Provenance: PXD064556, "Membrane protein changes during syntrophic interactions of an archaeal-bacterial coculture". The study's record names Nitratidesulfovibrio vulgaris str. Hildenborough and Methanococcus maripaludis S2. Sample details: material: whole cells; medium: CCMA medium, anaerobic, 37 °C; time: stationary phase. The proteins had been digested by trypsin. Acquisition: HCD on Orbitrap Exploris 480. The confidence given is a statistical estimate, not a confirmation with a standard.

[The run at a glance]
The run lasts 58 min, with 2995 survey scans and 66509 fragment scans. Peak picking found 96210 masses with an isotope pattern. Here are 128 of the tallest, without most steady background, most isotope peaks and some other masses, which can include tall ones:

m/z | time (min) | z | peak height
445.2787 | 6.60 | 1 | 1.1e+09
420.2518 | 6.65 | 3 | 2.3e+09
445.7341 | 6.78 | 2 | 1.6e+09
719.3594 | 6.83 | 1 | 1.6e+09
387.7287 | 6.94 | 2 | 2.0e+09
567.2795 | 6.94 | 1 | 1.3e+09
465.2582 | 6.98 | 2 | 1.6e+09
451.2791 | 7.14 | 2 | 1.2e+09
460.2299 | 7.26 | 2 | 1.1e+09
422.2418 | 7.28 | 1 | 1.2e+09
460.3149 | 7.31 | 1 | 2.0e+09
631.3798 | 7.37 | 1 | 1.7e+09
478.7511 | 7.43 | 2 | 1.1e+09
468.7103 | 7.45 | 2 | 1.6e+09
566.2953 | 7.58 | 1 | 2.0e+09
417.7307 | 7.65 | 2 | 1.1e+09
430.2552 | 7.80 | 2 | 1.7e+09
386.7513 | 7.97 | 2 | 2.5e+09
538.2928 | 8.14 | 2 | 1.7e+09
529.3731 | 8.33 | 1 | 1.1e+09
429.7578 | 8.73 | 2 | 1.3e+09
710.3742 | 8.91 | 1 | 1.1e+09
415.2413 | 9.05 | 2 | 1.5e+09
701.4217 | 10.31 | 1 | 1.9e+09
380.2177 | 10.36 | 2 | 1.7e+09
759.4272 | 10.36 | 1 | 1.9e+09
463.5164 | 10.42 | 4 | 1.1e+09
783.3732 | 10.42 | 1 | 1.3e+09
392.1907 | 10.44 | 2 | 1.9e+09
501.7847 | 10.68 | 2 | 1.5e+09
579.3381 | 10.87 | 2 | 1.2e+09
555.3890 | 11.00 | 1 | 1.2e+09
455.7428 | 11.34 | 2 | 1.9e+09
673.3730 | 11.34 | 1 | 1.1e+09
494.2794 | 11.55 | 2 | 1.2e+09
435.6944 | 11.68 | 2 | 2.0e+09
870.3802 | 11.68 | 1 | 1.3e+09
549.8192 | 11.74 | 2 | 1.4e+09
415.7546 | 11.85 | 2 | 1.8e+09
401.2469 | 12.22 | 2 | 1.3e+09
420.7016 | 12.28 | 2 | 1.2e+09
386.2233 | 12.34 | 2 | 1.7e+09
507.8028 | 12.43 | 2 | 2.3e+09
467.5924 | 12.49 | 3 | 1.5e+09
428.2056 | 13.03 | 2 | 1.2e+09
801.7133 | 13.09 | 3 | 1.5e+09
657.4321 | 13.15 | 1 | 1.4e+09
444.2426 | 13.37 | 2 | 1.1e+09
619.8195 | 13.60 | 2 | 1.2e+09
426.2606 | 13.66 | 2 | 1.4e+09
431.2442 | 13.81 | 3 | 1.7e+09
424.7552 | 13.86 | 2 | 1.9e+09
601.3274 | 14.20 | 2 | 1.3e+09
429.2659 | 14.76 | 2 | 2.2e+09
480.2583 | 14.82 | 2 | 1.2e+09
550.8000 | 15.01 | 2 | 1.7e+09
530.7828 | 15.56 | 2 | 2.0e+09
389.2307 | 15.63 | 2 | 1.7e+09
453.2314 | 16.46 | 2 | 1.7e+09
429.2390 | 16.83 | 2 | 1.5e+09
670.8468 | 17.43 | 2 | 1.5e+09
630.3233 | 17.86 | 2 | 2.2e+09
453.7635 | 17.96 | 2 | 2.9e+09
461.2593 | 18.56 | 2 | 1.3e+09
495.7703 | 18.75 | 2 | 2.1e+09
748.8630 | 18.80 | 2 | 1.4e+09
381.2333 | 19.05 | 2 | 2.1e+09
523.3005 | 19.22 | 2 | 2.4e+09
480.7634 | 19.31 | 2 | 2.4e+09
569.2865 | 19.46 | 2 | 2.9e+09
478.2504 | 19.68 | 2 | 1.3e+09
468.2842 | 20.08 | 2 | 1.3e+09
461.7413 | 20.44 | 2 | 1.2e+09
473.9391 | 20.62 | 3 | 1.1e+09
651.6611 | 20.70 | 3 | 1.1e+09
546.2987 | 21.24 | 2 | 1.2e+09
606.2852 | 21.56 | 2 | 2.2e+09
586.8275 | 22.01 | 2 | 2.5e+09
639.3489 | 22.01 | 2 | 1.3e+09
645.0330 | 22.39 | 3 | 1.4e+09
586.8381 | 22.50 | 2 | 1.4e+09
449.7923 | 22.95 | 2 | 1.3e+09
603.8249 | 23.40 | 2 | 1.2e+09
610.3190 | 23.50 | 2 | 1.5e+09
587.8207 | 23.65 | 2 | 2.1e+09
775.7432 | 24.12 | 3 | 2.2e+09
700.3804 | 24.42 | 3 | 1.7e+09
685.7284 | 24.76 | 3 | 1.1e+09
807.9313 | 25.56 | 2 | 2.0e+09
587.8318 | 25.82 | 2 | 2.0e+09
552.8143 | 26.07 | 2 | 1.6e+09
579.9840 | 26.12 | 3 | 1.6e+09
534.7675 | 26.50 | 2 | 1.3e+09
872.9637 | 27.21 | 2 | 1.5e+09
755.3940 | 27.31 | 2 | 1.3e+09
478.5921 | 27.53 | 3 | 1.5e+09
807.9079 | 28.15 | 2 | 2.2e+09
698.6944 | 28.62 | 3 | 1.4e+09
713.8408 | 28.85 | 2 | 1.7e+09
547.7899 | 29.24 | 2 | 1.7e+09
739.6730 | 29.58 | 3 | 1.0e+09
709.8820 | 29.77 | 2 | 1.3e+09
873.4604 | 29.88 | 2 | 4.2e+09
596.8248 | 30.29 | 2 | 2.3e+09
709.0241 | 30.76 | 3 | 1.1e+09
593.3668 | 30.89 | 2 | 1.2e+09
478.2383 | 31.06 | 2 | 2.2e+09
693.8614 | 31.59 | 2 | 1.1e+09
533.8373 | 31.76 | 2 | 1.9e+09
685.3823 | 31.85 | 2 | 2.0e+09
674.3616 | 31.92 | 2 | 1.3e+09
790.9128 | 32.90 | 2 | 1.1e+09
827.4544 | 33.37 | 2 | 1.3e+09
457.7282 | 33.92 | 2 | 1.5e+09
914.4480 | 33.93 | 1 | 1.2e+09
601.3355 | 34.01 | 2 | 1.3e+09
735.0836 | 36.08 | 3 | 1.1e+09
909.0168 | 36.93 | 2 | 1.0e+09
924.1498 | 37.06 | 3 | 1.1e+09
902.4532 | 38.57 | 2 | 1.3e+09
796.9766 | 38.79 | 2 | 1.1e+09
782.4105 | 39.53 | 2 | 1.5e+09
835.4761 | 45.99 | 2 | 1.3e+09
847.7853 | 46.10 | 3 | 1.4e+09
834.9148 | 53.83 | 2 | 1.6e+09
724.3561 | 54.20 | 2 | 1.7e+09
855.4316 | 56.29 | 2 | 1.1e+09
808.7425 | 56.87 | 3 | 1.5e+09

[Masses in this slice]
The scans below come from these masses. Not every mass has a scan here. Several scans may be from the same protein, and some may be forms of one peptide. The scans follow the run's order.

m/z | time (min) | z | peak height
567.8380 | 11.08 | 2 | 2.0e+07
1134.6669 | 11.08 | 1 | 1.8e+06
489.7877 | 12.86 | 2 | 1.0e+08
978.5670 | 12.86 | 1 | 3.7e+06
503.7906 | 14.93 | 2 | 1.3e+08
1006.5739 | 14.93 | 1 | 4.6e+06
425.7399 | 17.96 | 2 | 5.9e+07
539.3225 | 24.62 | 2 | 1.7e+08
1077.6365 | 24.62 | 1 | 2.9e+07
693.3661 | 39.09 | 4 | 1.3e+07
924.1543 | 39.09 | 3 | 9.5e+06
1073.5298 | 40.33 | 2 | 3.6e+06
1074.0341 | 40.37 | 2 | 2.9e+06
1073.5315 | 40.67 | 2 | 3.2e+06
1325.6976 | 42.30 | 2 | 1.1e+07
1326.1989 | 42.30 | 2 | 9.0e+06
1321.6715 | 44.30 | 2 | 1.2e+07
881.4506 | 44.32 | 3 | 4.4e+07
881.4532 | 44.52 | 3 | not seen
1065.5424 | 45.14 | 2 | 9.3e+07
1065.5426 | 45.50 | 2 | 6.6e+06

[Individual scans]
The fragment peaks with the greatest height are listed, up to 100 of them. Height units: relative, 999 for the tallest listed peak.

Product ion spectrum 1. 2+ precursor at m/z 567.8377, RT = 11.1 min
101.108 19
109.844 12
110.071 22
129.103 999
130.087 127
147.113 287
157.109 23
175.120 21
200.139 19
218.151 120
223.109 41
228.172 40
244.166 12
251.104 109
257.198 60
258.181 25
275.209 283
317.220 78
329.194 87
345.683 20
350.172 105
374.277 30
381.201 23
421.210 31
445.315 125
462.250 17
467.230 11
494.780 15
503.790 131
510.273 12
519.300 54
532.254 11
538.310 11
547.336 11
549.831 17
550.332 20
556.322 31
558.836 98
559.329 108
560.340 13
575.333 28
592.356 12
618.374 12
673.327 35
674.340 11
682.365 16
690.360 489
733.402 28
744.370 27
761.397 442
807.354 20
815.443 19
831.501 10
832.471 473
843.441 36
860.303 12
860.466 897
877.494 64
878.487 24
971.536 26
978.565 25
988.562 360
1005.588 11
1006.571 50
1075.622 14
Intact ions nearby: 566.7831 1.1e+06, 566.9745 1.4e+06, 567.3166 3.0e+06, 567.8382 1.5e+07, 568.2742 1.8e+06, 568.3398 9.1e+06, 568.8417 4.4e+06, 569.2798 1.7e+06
Matched peaks: 101.108 -> K immonium; 129.103 -> y1-18; 130.087 -> y1-17; 147.113 -> y1; 228.172 -> int. VK; 257.198 -> y2-18; 258.181 -> y2-17; 275.209 -> y2; 345.683 -> b6^2+; 374.277 -> y3; 381.201 -> b7^2+; 445.315 -> y4; 462.250 -> b4; 494.780 -> b9^2+; 547.336 -> a5; 558.836 -> parent-18^2+; 559.329 -> parent-17^2+; 560.340 -> y5; 575.333 -> b5; 673.327 -> b6-17; 690.360 -> b6; 733.402 -> a7; 744.370 -> b7-17; 761.397 -> b7; 831.501 -> y8; 832.471 -> a8; 843.441 -> b8-17; 860.466 -> b8; 971.536 -> b9-17; 978.565 -> y9; 988.562 -> b9
Potential peptides: {"RFGTIDAVKK": "99%"}

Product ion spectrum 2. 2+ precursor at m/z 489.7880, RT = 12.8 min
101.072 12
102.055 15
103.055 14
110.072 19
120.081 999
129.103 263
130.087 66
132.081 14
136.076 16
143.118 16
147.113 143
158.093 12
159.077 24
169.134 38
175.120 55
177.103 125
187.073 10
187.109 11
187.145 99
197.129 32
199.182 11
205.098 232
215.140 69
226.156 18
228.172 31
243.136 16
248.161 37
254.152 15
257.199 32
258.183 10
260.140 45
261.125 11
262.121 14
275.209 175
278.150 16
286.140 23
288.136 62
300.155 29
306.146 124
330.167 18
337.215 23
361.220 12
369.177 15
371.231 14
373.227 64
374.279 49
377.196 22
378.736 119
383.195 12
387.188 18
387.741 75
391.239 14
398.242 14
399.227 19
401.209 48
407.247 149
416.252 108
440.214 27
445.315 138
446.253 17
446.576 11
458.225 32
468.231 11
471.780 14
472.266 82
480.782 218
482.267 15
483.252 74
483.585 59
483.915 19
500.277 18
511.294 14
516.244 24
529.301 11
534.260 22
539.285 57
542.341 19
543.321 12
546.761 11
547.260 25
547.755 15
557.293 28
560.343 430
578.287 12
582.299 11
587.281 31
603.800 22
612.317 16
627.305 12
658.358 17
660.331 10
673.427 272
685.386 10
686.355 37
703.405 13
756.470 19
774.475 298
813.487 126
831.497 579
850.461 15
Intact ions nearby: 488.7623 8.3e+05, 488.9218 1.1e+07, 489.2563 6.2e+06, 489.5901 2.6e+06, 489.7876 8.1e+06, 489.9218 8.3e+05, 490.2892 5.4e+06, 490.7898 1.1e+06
Against scan 1, the neutral mass is about 156.10 Da lighter. Recurring here: that scan's y1, y2, y3, y4, y5 and y8. Moved by the same mass: that scan's b4 to 306.146 (b3 here), b6 to 534.260 (b5 here).
Matched peaks: 120.081 -> F immonium; 129.103 -> y1-18; 130.087 -> y1-17; 147.113 -> y1; 159.077 -> int. GT; 177.103 -> a2; 187.073 -> int. DA; 187.145 -> int. TI-28; 197.129 -> int. TI-18; 205.098 -> b2; 215.140 -> int. TI; 228.172 -> int. VK; 257.199 -> y2-18; 258.183 -> y2-17; 275.209 -> y2; 278.150 -> a3; 286.140 -> int. DAV; 288.136 -> b3-18; 300.155 -> int. IDA; 306.146 -> b3; 330.167 -> int. TID; 337.215 -> y6^2+; 374.279 -> y3; 378.736 -> y7-18^2+; 387.188 -> int. GTID; 387.741 -> y7^2+; 399.227 -> int. IDAV; 407.247 -> y8-18^2+; 416.252 -> y8^2+; 445.315 -> y4; 480.782 -> parent-18^2+; 516.244 -> b5-18; 534.260 -> b5; 543.321 -> y5-17; 560.343 -> y5; 587.281 -> b6-18; 673.427 -> y6; 686.355 -> b7-18; 756.470 -> y7-18; 774.475 -> y7; 813.487 -> y8-18; 831.497 -> y8
Potential peptides: {"FGTIDAVKK": "99%"}

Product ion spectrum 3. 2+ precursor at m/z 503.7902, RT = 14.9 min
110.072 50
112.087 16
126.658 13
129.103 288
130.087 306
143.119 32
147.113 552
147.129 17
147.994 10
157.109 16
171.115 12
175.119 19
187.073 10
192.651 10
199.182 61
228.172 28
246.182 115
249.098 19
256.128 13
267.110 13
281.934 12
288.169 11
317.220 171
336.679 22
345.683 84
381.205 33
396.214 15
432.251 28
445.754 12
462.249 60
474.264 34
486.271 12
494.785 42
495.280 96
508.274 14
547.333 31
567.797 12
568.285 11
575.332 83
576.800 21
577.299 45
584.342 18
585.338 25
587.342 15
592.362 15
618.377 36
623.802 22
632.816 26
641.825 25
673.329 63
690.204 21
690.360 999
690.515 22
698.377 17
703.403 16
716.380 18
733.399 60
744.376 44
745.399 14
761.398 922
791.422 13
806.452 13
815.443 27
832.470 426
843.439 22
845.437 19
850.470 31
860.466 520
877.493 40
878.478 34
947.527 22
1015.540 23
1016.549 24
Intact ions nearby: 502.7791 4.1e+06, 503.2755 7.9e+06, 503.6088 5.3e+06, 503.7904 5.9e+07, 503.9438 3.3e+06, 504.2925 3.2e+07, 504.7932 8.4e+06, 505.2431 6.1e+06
Compared with scan 1, the neutral mass is about 128.10 Da lighter. Recurring here: that scan's b4, b5, b6, b6^2+, b7, b7^2+, b8 and y1. Moved by the same mass: that scan's y3 to 246.182 (y2 here), y4 to 317.220 (y3 here), y5 to 432.251 (y4 here), y8 to 703.403 (y7 here), y9 to 850.470 (y8 here).
Matched peaks: 112.087 -> R-17 immonium; 129.103 -> y1-18; 130.087 -> y1-17; 143.119 -> int. AV-28; 147.113 -> y1; 171.115 -> int. AV; 187.073 -> int. DA; 228.172 -> y2-18; 246.182 -> y2; 288.169 -> b5^2+; 317.220 -> y3; 336.679 -> b6-18^2+; 345.683 -> b6^2+; 381.205 -> b7^2+; 432.251 -> y4; 462.249 -> b4; 494.785 -> parent-18^2+; 495.280 -> parent-17^2+; 547.333 -> a5; 575.332 -> b5; 673.329 -> b6-17; 690.360 -> b6; 703.403 -> y7; 733.399 -> a7; 744.376 -> b7-17; 761.398 -> b7; 832.470 -> a8; 843.439 -> b8-17; 850.470 -> y8; 860.466 -> b8
Potential peptides: {"RFGTIDAVK": "99%"}

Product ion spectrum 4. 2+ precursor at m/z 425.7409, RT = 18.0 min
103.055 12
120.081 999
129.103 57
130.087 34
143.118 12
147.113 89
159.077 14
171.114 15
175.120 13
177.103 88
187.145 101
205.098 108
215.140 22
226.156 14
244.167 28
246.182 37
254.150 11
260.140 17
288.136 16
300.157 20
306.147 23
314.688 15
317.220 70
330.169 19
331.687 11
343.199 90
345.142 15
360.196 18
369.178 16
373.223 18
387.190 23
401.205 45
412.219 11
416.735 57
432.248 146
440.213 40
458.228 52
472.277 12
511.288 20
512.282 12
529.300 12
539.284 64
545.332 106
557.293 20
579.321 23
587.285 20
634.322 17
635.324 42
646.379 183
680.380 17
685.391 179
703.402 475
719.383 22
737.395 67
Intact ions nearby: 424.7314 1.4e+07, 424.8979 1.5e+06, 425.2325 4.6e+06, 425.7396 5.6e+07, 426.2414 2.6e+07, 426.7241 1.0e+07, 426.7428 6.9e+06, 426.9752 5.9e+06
Relative to scan 2, the neutral mass is about 128.09 Da lighter. The peaks in common include scan 2's b2, b3 and y1. Moved by the same mass: that scan's y3 to 246.182 (y2 here), y4 to 317.220 (y3 here), y5 to 432.248 (y4 here), y6 to 545.332 (y5 here), y7 to 646.379 (y6 here).
Matched peaks: 120.081 -> F immonium; 129.103 -> y1-18; 130.087 -> y1-17; 143.118 -> int. AV-28; 147.113 -> y1; 159.077 -> int. GT; 171.114 -> int. AV; 177.103 -> a2; 187.145 -> int. TI-28; 205.098 -> b2; 215.140 -> int. TI; 246.182 -> y2; 288.136 -> b3-18; 300.157 -> int. IDA; 306.147 -> b3; 314.688 -> y6-18^2+; 317.220 -> y3; 330.169 -> int. TID; 343.199 -> y7-18^2+; 387.190 -> int. GTID; 401.205 -> int. TIDA; 416.735 -> parent-18^2+; 432.248 -> y4; 545.332 -> y5; 587.285 -> b6-18; 646.379 -> y6; 685.391 -> y7-18; 703.402 -> y7
Potential peptides: {"FGTIDAVK": "99%"}

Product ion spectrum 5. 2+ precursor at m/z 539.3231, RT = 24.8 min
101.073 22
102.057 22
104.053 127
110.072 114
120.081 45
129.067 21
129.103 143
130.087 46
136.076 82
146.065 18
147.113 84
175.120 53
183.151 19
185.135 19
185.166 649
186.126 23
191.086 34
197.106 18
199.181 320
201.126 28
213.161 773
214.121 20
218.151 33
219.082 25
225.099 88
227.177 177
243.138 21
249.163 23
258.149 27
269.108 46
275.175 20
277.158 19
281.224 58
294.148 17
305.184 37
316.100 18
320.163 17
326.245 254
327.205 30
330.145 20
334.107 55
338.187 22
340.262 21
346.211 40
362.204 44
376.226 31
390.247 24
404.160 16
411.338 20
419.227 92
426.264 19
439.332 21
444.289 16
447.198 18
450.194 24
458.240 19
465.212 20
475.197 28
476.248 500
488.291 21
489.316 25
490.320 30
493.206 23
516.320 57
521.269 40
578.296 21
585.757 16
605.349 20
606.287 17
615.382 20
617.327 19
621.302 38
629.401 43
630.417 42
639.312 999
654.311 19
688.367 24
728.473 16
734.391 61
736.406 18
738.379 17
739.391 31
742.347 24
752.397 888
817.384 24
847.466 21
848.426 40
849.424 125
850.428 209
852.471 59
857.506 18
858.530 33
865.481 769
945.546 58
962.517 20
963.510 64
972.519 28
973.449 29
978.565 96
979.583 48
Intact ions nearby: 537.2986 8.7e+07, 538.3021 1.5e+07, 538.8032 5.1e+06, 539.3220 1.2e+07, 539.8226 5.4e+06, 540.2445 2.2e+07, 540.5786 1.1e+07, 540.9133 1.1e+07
Matched peaks: 129.103 -> y1-18; 130.087 -> y1-17; 136.076 -> Y immonium; 147.113 -> y1; 185.166 -> a2; 199.181 -> int. LI-28; 201.126 -> y2-17; 213.161 -> b2; 218.151 -> y2; 227.177 -> int. LI; 277.158 -> int. LY; 305.184 -> y3; 320.163 -> y7^2+; 326.245 -> b3; 340.262 -> int. LIL; 362.204 -> y4; 419.227 -> y5; 439.332 -> b4; 458.240 -> y6-18; 476.248 -> y6; 621.302 -> y7-18; 639.312 -> y7; 734.391 -> y8-18; 752.397 -> y8; 847.466 -> y9-18; 865.481 -> y9; 978.565 -> y10
Potential peptides: {"VLILYGGGSAK": "99%"}

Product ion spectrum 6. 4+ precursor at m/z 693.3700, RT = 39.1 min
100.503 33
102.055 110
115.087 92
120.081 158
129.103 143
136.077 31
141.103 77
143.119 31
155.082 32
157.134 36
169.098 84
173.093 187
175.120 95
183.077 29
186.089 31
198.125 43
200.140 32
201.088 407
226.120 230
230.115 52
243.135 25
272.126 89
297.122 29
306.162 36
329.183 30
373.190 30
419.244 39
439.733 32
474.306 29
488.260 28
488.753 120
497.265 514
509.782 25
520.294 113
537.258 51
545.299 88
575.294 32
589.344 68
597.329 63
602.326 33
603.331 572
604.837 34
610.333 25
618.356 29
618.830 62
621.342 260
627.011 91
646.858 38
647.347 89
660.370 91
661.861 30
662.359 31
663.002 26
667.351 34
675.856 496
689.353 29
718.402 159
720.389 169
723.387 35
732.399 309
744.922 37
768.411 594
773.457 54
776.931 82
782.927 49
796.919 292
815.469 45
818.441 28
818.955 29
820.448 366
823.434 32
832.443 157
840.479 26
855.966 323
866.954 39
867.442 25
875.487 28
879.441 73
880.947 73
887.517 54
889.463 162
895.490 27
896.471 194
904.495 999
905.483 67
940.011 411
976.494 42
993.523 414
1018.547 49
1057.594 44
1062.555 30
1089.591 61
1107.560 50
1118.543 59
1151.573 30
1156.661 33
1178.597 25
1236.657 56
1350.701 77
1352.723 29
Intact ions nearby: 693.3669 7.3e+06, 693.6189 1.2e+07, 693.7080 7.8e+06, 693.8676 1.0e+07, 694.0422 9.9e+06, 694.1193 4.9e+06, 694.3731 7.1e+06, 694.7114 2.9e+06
Matched peaks: 102.055 -> E immonium; 120.081 -> F immonium; 175.120 -> y1; 186.089 -> int. AN; 198.125 -> int. PQ-28; 200.140 -> b2; 226.120 -> int. PQ; 243.135 -> int. IE; 306.162 -> y2; 373.190 -> int. PQF; 419.244 -> y3; 439.733 -> y7-18^2+; 488.260 -> y8-18^2+; 488.753 -> y8-17^2+; 497.265 -> y8^2+; 509.782 -> b9^2+; 520.294 -> y4; 545.299 -> b10^2+; 603.331 -> y5-18; 618.830 -> b11^2+; 621.342 -> y5; 647.347 -> b12^2+; 667.351 -> b13-17^2+; 675.856 -> b13^2+; 723.387 -> b14-18^2+; 732.399 -> b14^2+; 768.411 -> y6; 796.919 -> b15^2+; 823.434 -> b16-18^2+; 832.443 -> b16^2+; 879.441 -> y7-17; 880.947 -> b17-17^2+; 887.517 -> b8; 889.463 -> b17^2+; 896.471 -> y7; 976.494 -> y8-17; 993.523 -> y8; 1018.547 -> b9; 1089.591 -> b10; 1107.560 -> y9; 1178.597 -> y10; 1236.657 -> b11; 1350.701 -> b13
Potential peptides: {"KALGDRFVMAFGGIEANPQFTTLMR": "90%"}
Probable co-eluting peptide: AEAPASLFDRFTLGEVTVR, 3+, precursor 693.71. Ions: 201.088 -> b2; 272.126 -> b3; 474.306 -> y4; 660.370 -> y6; 773.457 -> y7

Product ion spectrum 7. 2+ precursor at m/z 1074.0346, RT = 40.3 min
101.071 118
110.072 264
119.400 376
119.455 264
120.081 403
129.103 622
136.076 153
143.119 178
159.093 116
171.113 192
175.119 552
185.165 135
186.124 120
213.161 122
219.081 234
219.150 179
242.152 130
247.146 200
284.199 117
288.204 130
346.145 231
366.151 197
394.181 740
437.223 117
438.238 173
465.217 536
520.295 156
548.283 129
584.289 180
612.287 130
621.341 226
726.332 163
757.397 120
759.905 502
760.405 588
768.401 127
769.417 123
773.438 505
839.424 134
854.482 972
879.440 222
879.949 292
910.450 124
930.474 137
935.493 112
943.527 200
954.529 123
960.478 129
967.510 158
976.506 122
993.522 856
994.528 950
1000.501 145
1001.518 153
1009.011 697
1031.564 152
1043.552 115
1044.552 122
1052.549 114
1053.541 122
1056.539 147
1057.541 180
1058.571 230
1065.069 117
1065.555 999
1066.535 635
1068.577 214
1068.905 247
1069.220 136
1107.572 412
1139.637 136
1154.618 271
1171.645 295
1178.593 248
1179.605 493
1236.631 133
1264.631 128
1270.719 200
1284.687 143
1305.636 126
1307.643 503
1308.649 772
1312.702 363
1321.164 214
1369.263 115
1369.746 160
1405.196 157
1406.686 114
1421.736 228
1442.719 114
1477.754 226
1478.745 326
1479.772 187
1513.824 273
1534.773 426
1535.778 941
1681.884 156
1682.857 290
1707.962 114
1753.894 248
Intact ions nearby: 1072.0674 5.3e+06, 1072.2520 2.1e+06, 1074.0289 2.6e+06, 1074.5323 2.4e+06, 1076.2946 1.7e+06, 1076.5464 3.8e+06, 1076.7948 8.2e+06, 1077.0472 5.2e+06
Matched peaks: 101.071 -> Q immonium; 120.081 -> F immonium; 175.119 -> y1; 219.150 -> a2; 247.146 -> b2; 366.151 -> int. M[+15.9949]AF; 394.181 -> b3; 437.223 -> a4; 465.217 -> b4; 520.295 -> y4; 584.289 -> a5; 612.287 -> b5; 621.341 -> y5; 726.332 -> b7; 768.401 -> y6; 839.424 -> b8; 879.440 -> y7-17; 976.506 -> y8-17; 993.522 -> y8; 994.528 -> y8 M+1; 1107.572 -> y9; 1178.593 -> y10; 1179.605 -> y10 M+1; 1307.643 -> y11; 1308.649 -> y11 M+1; 1477.754 -> y13; 1478.745 -> y13 M+1; 1534.773 -> y14; 1535.778 -> y14 M+1
Potential peptides: {"FVM[+15.9949]AFGGIEANPQFTTLMR picked at isotope +1": "99%"}

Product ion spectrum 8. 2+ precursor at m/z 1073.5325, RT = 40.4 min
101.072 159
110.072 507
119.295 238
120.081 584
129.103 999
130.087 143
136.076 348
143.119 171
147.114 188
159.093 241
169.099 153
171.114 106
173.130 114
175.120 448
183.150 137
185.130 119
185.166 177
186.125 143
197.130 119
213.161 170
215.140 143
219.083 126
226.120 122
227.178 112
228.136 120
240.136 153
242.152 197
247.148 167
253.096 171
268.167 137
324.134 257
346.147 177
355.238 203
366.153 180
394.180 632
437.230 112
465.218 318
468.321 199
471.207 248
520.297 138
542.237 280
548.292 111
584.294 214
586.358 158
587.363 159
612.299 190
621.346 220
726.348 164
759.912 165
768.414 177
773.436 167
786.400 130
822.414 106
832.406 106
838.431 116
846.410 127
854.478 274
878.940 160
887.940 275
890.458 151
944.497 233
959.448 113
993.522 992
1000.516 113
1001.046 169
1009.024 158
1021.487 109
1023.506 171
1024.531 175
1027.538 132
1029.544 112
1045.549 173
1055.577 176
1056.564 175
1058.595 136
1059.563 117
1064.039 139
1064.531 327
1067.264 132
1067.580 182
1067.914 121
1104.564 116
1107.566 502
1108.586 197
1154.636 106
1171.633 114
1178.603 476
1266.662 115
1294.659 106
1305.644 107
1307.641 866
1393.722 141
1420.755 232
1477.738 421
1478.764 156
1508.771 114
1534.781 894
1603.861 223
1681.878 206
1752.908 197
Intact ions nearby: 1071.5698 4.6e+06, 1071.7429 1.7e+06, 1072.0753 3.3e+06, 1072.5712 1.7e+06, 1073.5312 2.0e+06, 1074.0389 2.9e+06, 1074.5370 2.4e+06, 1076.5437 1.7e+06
Compared with scan 6, the neutral mass is about 624.40 Da lighter. Shared peaks include scan 6's y1, y4, y5, y6, y8, y9 and y10.
Matched peaks: 101.072 -> Q immonium; 120.081 -> F immonium; 175.120 -> y1; 228.136 -> int. GGI; 247.148 -> b2; 394.180 -> b3; 465.218 -> b4; 520.297 -> y4; 548.292 -> b5-64; 621.346 -> y5; 768.414 -> y6; 832.406 -> y15-18^2+; 993.522 -> y8; 1021.487 -> b10-18; 1064.531 -> parent-18^2+; 1107.566 -> y9; 1178.603 -> y10; 1307.641 -> y11; 1477.738 -> y13; 1534.781 -> y14; 1752.908 -> y16
Potential peptides: {"FVM[+15.9949]AFGGIEANPQFTTLMR": "99%"}

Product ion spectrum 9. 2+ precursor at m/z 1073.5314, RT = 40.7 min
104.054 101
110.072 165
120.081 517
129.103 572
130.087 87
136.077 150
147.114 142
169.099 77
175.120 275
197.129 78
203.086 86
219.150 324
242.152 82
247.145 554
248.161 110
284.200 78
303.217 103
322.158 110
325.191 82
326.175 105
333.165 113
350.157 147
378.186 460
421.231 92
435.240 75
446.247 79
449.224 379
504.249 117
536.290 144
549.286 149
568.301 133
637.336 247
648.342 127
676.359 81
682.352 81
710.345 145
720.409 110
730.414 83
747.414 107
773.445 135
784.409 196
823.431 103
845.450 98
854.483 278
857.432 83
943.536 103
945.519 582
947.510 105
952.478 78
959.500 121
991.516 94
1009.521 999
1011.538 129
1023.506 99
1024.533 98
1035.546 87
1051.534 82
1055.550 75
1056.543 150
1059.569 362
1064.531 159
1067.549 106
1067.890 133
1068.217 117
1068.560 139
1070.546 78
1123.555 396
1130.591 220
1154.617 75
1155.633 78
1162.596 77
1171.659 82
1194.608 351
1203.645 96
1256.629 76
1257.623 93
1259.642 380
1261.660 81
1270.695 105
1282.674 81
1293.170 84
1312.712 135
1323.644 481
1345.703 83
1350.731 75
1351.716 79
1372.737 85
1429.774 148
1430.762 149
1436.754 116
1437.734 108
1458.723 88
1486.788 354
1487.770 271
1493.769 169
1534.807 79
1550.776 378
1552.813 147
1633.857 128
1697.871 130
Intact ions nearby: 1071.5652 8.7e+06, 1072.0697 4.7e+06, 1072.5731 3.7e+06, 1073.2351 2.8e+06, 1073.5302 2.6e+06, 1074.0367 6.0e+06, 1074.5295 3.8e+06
Matched peaks: 104.054 -> M immonium; 120.081 -> F immonium; 175.120 -> y1; 203.086 -> int. MA; 219.150 -> a2; 247.145 -> b2; 322.158 -> y2; 350.157 -> int. MAF; 378.186 -> b3; 421.231 -> a4; 435.240 -> y3; 449.224 -> b4; 536.290 -> y4; 637.336 -> y5; 710.345 -> b7; 720.409 -> y6-64; 784.409 -> y6; 823.431 -> b8; 945.519 -> y8-64; 952.478 -> b9; 991.516 -> y8-18; 1009.521 -> y8; 1023.506 -> b10; 1059.569 -> y9-64; 1064.531 -> parent-18^2+; 1123.555 -> y9; 1194.608 -> y10; 1259.642 -> y11-64; 1323.644 -> y11; 1372.737 -> y12-64; 1436.754 -> y12; 1493.769 -> y13; 1550.776 -> y14; 1697.871 -> y15
Potential peptides: {"FVMAFGGIEANPQFTTLM[+15.9949]R": "99%"}

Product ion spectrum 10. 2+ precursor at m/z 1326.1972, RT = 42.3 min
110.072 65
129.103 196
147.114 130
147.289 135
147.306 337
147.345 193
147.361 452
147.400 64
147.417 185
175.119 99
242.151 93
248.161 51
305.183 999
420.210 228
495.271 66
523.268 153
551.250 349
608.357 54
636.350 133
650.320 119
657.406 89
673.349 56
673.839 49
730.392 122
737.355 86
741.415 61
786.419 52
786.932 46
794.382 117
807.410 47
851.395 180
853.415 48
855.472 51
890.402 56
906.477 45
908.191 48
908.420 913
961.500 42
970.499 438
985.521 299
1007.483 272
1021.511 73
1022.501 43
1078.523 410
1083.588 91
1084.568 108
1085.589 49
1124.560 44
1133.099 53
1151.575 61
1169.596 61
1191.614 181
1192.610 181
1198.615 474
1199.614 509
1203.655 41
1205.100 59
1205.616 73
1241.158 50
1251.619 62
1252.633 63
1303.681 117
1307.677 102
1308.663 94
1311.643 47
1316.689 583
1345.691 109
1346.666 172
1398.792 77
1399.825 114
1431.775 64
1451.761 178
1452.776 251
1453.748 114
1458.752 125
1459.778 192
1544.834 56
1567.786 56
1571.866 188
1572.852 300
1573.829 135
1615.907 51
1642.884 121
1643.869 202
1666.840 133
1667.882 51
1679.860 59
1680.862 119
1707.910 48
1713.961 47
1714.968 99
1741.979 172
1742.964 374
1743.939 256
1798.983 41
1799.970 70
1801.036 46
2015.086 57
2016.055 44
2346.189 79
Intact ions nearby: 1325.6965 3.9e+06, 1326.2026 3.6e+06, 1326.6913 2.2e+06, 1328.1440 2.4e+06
Matched peaks: 129.103 -> y1-18; 147.114 -> y1; 242.151 -> b3; 248.161 -> y2; 305.183 -> y3; 420.210 -> y4; 551.250 -> y5; 650.320 -> y6; 737.355 -> y7; 741.415 -> b7; 786.419 -> b14^2+; 794.382 -> y8; 851.395 -> y9; 855.472 -> b8; 890.402 -> y10-18; 908.420 -> y10; 970.499 -> b9; 1007.483 -> y11; 1078.523 -> y12; 1083.588 -> b10; 1191.614 -> y13; 1192.610 -> b24-18^2+; 1198.615 -> b11; 1199.614 -> b11 M+1; 1316.689 -> parent-17^2+; 1345.691 -> b12; 1451.761 -> y15; 1452.776 -> y15 M+1; 1458.752 -> b13; 1571.866 -> b14; 1642.884 -> b15; 1679.860 -> y17; 1680.862 -> y17 M+1; 1713.961 -> a16; 1714.968 -> a16 M+1; 1741.979 -> b16; 1798.983 -> b17
Potential peptides: {"AVALTRENDIDFLLAVGGGSVMDGTK picked at isotope +2": "99%"}

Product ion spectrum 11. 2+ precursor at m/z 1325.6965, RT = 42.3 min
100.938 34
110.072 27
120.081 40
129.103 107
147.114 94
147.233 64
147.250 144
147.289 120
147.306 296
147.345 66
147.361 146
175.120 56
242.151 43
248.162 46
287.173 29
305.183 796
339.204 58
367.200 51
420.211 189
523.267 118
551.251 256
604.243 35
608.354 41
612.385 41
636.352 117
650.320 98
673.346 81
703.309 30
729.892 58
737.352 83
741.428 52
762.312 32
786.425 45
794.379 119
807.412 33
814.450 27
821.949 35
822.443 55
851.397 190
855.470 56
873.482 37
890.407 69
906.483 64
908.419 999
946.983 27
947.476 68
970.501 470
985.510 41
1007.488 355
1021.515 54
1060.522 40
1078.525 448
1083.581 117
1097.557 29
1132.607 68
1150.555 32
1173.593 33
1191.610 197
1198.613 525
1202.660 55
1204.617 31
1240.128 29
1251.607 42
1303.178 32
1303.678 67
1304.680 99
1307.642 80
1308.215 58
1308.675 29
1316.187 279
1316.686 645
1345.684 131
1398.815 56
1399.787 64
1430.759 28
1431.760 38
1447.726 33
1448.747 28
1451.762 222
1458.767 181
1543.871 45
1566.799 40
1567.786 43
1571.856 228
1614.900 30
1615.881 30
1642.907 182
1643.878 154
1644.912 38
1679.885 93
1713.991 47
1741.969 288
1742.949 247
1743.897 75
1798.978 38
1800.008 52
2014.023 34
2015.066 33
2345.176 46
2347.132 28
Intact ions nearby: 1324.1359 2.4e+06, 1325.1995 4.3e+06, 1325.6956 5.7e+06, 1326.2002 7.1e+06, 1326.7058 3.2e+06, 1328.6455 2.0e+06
Matched peaks: 120.081 -> F immonium; 129.103 -> y1-18; 147.114 -> y1; 242.151 -> b3; 248.162 -> y2; 287.173 -> y3-18; 305.183 -> y3; 420.211 -> y4; 551.251 -> y5; 612.385 -> b6; 650.320 -> y6; 729.892 -> b13^2+; 737.352 -> y7; 741.428 -> b7; 786.425 -> b14^2+; 794.379 -> y8; 821.949 -> b15^2+; 822.443 -> b15^2+ M+1; 851.397 -> y9; 855.470 -> b8; 890.407 -> y10-18; 908.419 -> y10; 970.501 -> b9; 1007.488 -> y11; 1060.522 -> y12-18; 1078.525 -> y12; 1083.581 -> b10; 1097.557 -> y21^2+; 1173.593 -> y13-18; 1191.610 -> y13; 1198.613 -> b11; 1204.617 -> y23^2+; 1240.128 -> y24^2+; 1304.680 -> y14; 1316.187 -> parent-18^2+; 1316.686 -> parent-17^2+; 1345.684 -> b12; 1451.762 -> y15; 1458.767 -> b13; 1566.799 -> y16; 1571.856 -> b14; 1614.900 -> a15; 1642.907 -> b15; 1679.885 -> y17; 1741.969 -> b16; 1798.978 -> b17; 2345.176 -> b23
Potential peptides: {"AVALTRENDIDFLLAVGGGSVMDGTK picked at isotope +1": "99%"}

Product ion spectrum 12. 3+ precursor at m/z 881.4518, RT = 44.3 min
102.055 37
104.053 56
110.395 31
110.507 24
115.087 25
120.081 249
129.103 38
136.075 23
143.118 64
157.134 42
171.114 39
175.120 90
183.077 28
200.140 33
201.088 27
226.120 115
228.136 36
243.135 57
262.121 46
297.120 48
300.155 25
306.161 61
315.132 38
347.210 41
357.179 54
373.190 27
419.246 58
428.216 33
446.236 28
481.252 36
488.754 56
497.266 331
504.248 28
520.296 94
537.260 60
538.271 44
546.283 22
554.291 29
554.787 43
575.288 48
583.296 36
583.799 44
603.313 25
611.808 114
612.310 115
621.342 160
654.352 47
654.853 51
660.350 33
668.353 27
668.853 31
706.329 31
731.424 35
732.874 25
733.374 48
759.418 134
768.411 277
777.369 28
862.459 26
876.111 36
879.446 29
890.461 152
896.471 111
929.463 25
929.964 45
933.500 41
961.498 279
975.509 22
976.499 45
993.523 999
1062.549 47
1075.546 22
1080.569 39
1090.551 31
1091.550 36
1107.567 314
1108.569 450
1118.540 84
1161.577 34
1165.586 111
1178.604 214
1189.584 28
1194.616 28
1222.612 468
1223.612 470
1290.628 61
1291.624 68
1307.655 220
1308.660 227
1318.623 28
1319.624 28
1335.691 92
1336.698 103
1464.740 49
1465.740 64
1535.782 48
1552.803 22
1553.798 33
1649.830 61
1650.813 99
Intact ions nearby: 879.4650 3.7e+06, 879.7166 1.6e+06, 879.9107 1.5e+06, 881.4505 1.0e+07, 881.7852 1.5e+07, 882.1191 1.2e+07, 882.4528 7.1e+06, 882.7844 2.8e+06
Relative to scan 6, this peptide measures about 128.12 Da lighter. Recurring here: that scan's y4, y5, y6, y7, y8, y8^2+, y9 and y10. Shifted by that mass, divided by the ion's charge: that scan's b10^2+ to 481.252 (b9^2+ here), b12^2+ to 583.296 (b11^2+ here), b13^2+ to 611.808 (b12^2+ here), b14^2+ to 668.353 (b13^2+ here), b15^2+ to 732.874 (b14^2+ here).
Matched peaks: 102.055 -> E immonium; 104.053 -> M immonium; 120.081 -> F immonium; 143.118 -> int. LG-28; 157.134 -> a2; 171.114 -> int. LG; 175.120 -> y1; 183.077 -> int. EA-18; 201.088 -> int. EA; 226.120 -> int. PQ; 228.136 -> int. GGI; 243.135 -> int. IE; 262.121 -> int. FGG; 297.120 -> int. EAN-18; 300.155 -> int. GIE; 306.161 -> y2; 315.132 -> int. EAN; 357.179 -> b4; 373.190 -> int. PQF; 419.246 -> y3; 428.216 -> int. IEAN; 481.252 -> b9^2+; 488.754 -> y8-17^2+; 497.266 -> y8^2+; 520.296 -> y4; 554.291 -> y9^2+; 554.787 -> b10^2+; 575.288 -> int. PQFTT; 583.296 -> b11^2+; 583.799 -> b11^2+ M+1; 611.808 -> b12^2+; 612.310 -> b12^2+ M+1; 621.342 -> y5; 660.350 -> b6; 668.353 -> b13^2+; 668.853 -> b13^2+ M+1; 731.424 -> a7; 732.874 -> b14^2+; 759.418 -> b7; 768.411 -> y6; 862.459 -> a8; 879.446 -> y7-17; 890.461 -> b8; 896.471 -> y7; 929.463 -> b18-17^2+; 929.964 -> b18-17^2+ M+1; 933.500 -> a9; 961.498 -> b9; 975.509 -> y8-18; 976.499 -> y8-17; 993.523 -> y8; 1080.569 -> a10; 1090.551 -> b10-18; 1091.550 -> b10-17; 1107.567 -> y9; 1108.569 -> b10; 1161.577 -> y10-17; 1165.586 -> b11; 1178.604 -> y10; 1194.616 -> a12; 1222.612 -> b12; 1223.612 -> b12 M+1; 1290.628 -> y11-17; 1291.624 -> y11-17 M+1; 1307.655 -> y11; 1308.660 -> y11 M+1; 1335.691 -> b13; 1336.698 -> b13 M+1; 1464.740 -> b14; 1465.740 -> b14 M+1; 1535.782 -> b15; 1649.830 -> b16
Potential peptides: {"ALGDRFVMAFGGIEANPQFTTLMR": "99%"}

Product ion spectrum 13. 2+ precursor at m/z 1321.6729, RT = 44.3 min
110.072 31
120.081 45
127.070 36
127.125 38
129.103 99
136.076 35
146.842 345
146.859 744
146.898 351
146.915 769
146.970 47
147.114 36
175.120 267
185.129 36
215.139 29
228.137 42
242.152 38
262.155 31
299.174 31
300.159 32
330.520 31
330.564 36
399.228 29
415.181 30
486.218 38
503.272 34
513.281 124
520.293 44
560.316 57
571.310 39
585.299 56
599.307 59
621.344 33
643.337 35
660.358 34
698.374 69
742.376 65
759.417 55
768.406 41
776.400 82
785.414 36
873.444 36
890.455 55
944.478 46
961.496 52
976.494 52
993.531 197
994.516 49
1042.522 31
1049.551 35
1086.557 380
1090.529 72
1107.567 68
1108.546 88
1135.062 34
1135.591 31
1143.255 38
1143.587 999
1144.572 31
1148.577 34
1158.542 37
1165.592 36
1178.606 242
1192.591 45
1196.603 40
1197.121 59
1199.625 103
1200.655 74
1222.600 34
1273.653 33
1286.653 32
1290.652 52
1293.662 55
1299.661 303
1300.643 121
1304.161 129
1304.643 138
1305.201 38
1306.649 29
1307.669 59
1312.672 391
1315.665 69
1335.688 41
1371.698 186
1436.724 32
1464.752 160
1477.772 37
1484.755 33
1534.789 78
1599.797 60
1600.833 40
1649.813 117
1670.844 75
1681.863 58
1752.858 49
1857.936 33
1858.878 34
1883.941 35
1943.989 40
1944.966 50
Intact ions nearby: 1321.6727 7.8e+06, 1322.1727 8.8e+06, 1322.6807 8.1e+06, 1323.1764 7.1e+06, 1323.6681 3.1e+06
The same neutral mass as scan 12, at another charge and at about the same time. Shared peaks include that scan's y1, y4, y5, y6, y8, y9, y10 and y11.
Matched peaks: 120.081 -> F immonium; 175.120 -> y1; 185.129 -> b2; 228.137 -> int. GGI; 242.152 -> b3; 300.159 -> int. GIE; 503.272 -> y4-17; 513.281 -> b5; 520.293 -> y4; 621.344 -> y5; 660.358 -> b6; 742.376 -> b7-17; 759.417 -> b7; 768.406 -> y6; 873.444 -> b8-17; 890.455 -> b8; 944.478 -> b9-17; 961.496 -> b9; 976.494 -> y8-17; 993.531 -> y8; 1090.529 -> b10-18; 1107.567 -> y9; 1108.546 -> b10; 1135.062 -> y20-17^2+; 1143.587 -> y20^2+; 1148.577 -> b11-17; 1165.592 -> b11; 1178.606 -> y10; 1192.591 -> y21-17^2+; 1222.600 -> b12; 1307.669 -> y11; 1312.672 -> parent-18^2+; 1335.688 -> b13; 1464.752 -> b14; 1477.772 -> y13; 1534.789 -> y14; 1649.813 -> b16; 1681.863 -> y15; 1752.858 -> y16; 1857.936 -> b18-17; 1883.941 -> y17
Potential peptides: {"ALGDRFVMAFGGIEANPQFTTLMR": "99%"}

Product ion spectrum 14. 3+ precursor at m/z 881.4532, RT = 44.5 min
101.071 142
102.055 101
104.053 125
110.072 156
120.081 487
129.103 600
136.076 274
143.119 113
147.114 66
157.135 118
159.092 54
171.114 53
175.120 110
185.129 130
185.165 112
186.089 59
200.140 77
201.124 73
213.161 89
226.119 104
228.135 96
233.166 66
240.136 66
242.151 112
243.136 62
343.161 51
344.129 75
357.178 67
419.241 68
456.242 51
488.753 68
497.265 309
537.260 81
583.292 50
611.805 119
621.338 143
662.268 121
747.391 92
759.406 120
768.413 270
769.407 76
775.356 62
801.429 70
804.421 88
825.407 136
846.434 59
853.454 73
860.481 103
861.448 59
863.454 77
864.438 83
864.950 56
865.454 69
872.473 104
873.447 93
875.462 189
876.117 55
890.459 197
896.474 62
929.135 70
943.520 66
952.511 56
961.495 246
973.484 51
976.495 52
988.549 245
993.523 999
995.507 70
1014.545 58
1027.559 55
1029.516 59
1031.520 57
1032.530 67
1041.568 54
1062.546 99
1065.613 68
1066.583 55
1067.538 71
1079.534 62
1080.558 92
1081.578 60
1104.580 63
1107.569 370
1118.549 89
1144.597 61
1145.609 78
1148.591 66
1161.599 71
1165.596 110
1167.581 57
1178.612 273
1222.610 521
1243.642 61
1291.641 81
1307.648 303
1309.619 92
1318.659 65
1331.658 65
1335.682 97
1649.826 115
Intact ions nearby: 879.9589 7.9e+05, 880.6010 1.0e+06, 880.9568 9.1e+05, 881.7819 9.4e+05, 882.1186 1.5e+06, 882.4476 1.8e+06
The same precursor as scan 12 and at about the same time. Shared peaks include scan 12's y5, y6, y7, y8, y8^2+, y9, y10 and y11.
Matched peaks: 101.071 -> Q immonium; 102.055 -> E immonium; 104.053 -> M immonium; 120.081 -> F immonium; 143.119 -> int. LG-28; 157.135 -> a2; 171.114 -> int. LG; 175.120 -> y1; 185.129 -> b2; 186.089 -> int. AN; 226.119 -> int. PQ; 228.135 -> int. GGI; 242.151 -> b3; 243.136 -> int. IE; 357.178 -> b4; 419.241 -> y3; 488.753 -> y8-17^2+; 497.265 -> y8^2+; 583.292 -> b11^2+; 611.805 -> b12^2+; 621.338 -> y5; 759.406 -> b7; 768.413 -> y6; 825.407 -> b16^2+; 890.459 -> b8; 896.474 -> y7; 961.495 -> b9; 976.495 -> y8-17; 993.523 -> y8; 1107.569 -> y9; 1165.596 -> b11; 1178.612 -> y10; 1222.610 -> b12; 1307.648 -> y11; 1318.659 -> b13-17; 1335.682 -> b13; 1649.826 -> b16
Potential peptides: {"ALGDRFVMAFGGIEANPQFTTLMR": "99%"}

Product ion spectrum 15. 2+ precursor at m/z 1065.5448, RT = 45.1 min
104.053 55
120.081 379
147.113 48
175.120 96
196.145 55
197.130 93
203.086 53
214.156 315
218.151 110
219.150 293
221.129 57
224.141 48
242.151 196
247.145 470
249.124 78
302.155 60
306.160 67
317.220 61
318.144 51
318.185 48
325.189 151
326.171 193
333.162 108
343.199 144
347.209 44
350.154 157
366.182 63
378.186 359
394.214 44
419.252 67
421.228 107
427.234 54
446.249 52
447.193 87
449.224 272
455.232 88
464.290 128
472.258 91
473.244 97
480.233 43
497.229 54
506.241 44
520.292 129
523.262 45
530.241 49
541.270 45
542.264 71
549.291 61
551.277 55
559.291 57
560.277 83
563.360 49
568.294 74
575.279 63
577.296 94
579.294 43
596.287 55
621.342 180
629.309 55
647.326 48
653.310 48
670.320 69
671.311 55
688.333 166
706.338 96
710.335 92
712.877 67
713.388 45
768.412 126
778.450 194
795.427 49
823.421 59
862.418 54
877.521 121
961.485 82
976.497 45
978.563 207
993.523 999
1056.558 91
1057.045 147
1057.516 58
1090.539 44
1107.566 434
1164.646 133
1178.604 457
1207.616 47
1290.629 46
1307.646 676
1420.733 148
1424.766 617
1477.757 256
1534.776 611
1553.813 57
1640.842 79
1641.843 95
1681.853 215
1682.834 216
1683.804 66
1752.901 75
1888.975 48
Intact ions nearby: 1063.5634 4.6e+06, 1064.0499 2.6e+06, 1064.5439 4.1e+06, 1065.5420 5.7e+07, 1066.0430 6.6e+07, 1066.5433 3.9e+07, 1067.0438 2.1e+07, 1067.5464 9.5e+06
Relative to scan 9, the neutral mass is about 15.97 Da lighter. The peaks in common include that scan's b2, b3, b4, b7, b8 and y1. Moved by the same mass: scan 9's y9 to 1107.566, y11 to 1307.646, y14 to 1534.776.
Matched peaks: 104.053 -> M immonium; 120.081 -> F immonium; 175.120 -> y1; 203.086 -> int. MA; 219.150 -> a2; 221.129 -> int. FT-28; 247.145 -> b2; 249.124 -> int. FT; 302.155 -> int. VMA; 306.160 -> y2; 350.154 -> int. MAF; 378.186 -> b3; 421.228 -> a4; 449.224 -> b4; 520.292 -> y4; 568.294 -> a5; 596.287 -> b5; 621.342 -> y5; 653.310 -> b6; 710.335 -> b7; 768.412 -> y6; 795.427 -> a8; 823.421 -> b8; 976.497 -> y8-17; 993.523 -> y8; 1090.539 -> y9-17; 1107.566 -> y9; 1178.604 -> y10; 1290.629 -> y11-17; 1307.646 -> y11; 1420.733 -> y12; 1477.757 -> y13; 1534.776 -> y14; 1681.853 -> y15
Potential peptides: {"FVMAFGGIEANPQFTTLMR": "90%"}
Probable co-eluting peptide: QITFSEPYWTVSQVFVAK, 2+, precursor 1065.56. Ions: 147.113 -> y1; 218.151 -> y2; 242.151 -> b2; 317.220 -> y3; 343.199 -> b3; 464.290 -> y4; 563.360 -> y5; 778.450 -> y7; 877.521 -> y8; 978.563 -> y9; 1164.646 -> y10; 1424.766 -> y12; 1553.813 -> y13; 1640.842 -> y14

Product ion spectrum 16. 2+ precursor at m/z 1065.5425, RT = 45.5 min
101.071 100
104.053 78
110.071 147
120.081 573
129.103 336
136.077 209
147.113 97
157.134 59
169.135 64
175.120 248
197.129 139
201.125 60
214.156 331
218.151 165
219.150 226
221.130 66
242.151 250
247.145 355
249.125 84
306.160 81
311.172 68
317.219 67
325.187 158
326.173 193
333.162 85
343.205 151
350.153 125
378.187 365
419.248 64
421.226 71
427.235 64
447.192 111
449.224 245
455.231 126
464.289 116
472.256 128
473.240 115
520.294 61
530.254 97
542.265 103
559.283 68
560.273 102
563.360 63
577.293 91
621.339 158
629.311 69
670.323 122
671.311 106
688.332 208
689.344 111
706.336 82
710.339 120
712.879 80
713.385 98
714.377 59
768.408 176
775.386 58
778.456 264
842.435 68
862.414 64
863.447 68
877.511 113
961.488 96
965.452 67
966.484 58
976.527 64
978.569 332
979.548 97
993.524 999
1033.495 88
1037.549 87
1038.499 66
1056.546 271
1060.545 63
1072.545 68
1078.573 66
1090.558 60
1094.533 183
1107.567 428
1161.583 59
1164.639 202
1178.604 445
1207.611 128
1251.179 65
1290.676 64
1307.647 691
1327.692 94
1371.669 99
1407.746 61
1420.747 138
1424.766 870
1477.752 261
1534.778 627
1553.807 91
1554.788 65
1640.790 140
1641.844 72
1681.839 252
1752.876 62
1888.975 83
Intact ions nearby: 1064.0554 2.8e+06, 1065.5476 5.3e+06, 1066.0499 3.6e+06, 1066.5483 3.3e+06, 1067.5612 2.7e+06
Same precursor as scan 15 and at about the same time. Shared peaks include that scan's y6, y8, y9, y10, y11, y13, y14 and y15.
Matched peaks: 101.071 -> Q immonium; 104.053 -> M immonium; 120.081 -> F immonium; 175.120 -> y1; 219.150 -> a2; 221.130 -> int. FT-28; 247.145 -> b2; 249.125 -> int. FT; 306.160 -> y2; 350.153 -> int. MAF; 378.187 -> b3; 419.248 -> y3; 421.226 -> a4; 449.224 -> b4; 520.294 -> y4; 621.339 -> y5; 710.339 -> b7; 768.408 -> y6; 993.524 -> y8; 1107.567 -> y9; 1161.583 -> y10-17; 1178.604 -> y10; 1307.647 -> y11; 1477.752 -> y13; 1534.778 -> y14; 1681.839 -> y15; 1752.876 -> y16
Potential peptides: {"FVMAFGGIEANPQFTTLMR": "99%"}
Probable co-eluting peptide: QITFSEPYWTVSQVFVAK, 2+, precursor 1065.56. Ions: 147.113 -> y1; 218.151 -> y2; 242.151 -> b2; 317.219 -> y3; 464.289 -> y4; 563.360 -> y5; 978.569 -> y9; 1164.639 -> y10; 1424.766 -> y12; 1553.807 -> y13

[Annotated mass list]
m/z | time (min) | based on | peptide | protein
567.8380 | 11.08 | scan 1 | RFGTIDAVKK | Alcohol dehydrogenase, iron-containing (Q729Z6)
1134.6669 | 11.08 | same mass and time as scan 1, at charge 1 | RFGTIDAVKK | Alcohol dehydrogenase, iron-containing (Q729Z6)
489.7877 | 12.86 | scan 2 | FGTIDAVKK | Alcohol dehydrogenase, iron-containing (Q729Z6)
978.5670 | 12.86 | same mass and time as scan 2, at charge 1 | FGTIDAVKK | Alcohol dehydrogenase, iron-containing (Q729Z6)
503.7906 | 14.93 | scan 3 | RFGTIDAVK | Alcohol dehydrogenase, iron-containing (Q729Z6)
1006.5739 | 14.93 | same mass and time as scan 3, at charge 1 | RFGTIDAVK | Alcohol dehydrogenase, iron-containing (Q729Z6)
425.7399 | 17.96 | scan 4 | FGTIDAVK | Alcohol dehydrogenase, iron-containing (Q729Z6)
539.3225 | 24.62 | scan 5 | VLILYGGGSAK | Alcohol dehydrogenase, iron-containing (Q729Z6)
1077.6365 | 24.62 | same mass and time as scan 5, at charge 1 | VLILYGGGSAK | Alcohol dehydrogenase, iron-containing (Q729Z6)
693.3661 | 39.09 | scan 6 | KALGDRFVMAFGGIEANPQFTTLMR | Alcohol dehydrogenase, iron-containing (Q729Z6)
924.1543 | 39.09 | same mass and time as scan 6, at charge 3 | KALGDRFVMAFGGIEANPQFTTLMR | Alcohol dehydrogenase, iron-containing (Q729Z6)
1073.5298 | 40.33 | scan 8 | FVM[+15.9949]AFGGIEANPQFTTLMR | Alcohol dehydrogenase, iron-containing (Q729Z6)
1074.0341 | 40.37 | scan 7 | FVM[+15.9949]AFGGIEANPQFTTLMR picked at isotope +1 | Alcohol dehydrogenase, iron-containing (Q729Z6)
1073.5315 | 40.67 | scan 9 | FVMAFGGIEANPQFTTLM[+15.9949]R | Alcohol dehydrogenase, iron-containing (Q729Z6)
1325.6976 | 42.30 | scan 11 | AVALTRENDIDFLLAVGGGSVMDGTK picked at isotope +1 | Alcohol dehydrogenase, iron-containing (Q729Z6)
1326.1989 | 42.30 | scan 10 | AVALTRENDIDFLLAVGGGSVMDGTK picked at isotope +2 | Alcohol dehydrogenase, iron-containing (Q729Z6)
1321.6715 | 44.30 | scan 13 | ALGDRFVMAFGGIEANPQFTTLMR | Alcohol dehydrogenase, iron-containing (Q729Z6)
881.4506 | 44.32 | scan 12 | ALGDRFVMAFGGIEANPQFTTLMR | Alcohol dehydrogenase, iron-containing (Q729Z6)
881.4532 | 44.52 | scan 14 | ALGDRFVMAFGGIEANPQFTTLMR | Alcohol dehydrogenase, iron-containing (Q729Z6)
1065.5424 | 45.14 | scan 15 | FVMAFGGIEANPQFTTLMR | Alcohol dehydrogenase, iron-containing (Q729Z6)
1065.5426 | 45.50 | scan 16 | FVMAFGGIEANPQFTTLMR | Alcohol dehydrogenase, iron-containing (Q729Z6)

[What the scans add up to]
- Scans 1, 2, 3, 4, 5, 6, 7, 8, 9, 10, 11, 12, 13, 14, 15 and 16: 9 peptides of Alcohol dehydrogenase, iron-containing (DVU_2201, Q729Z6, Nitratidesulfovibrio vulgaris). These scans cover residues 32-102 of its 385 residues.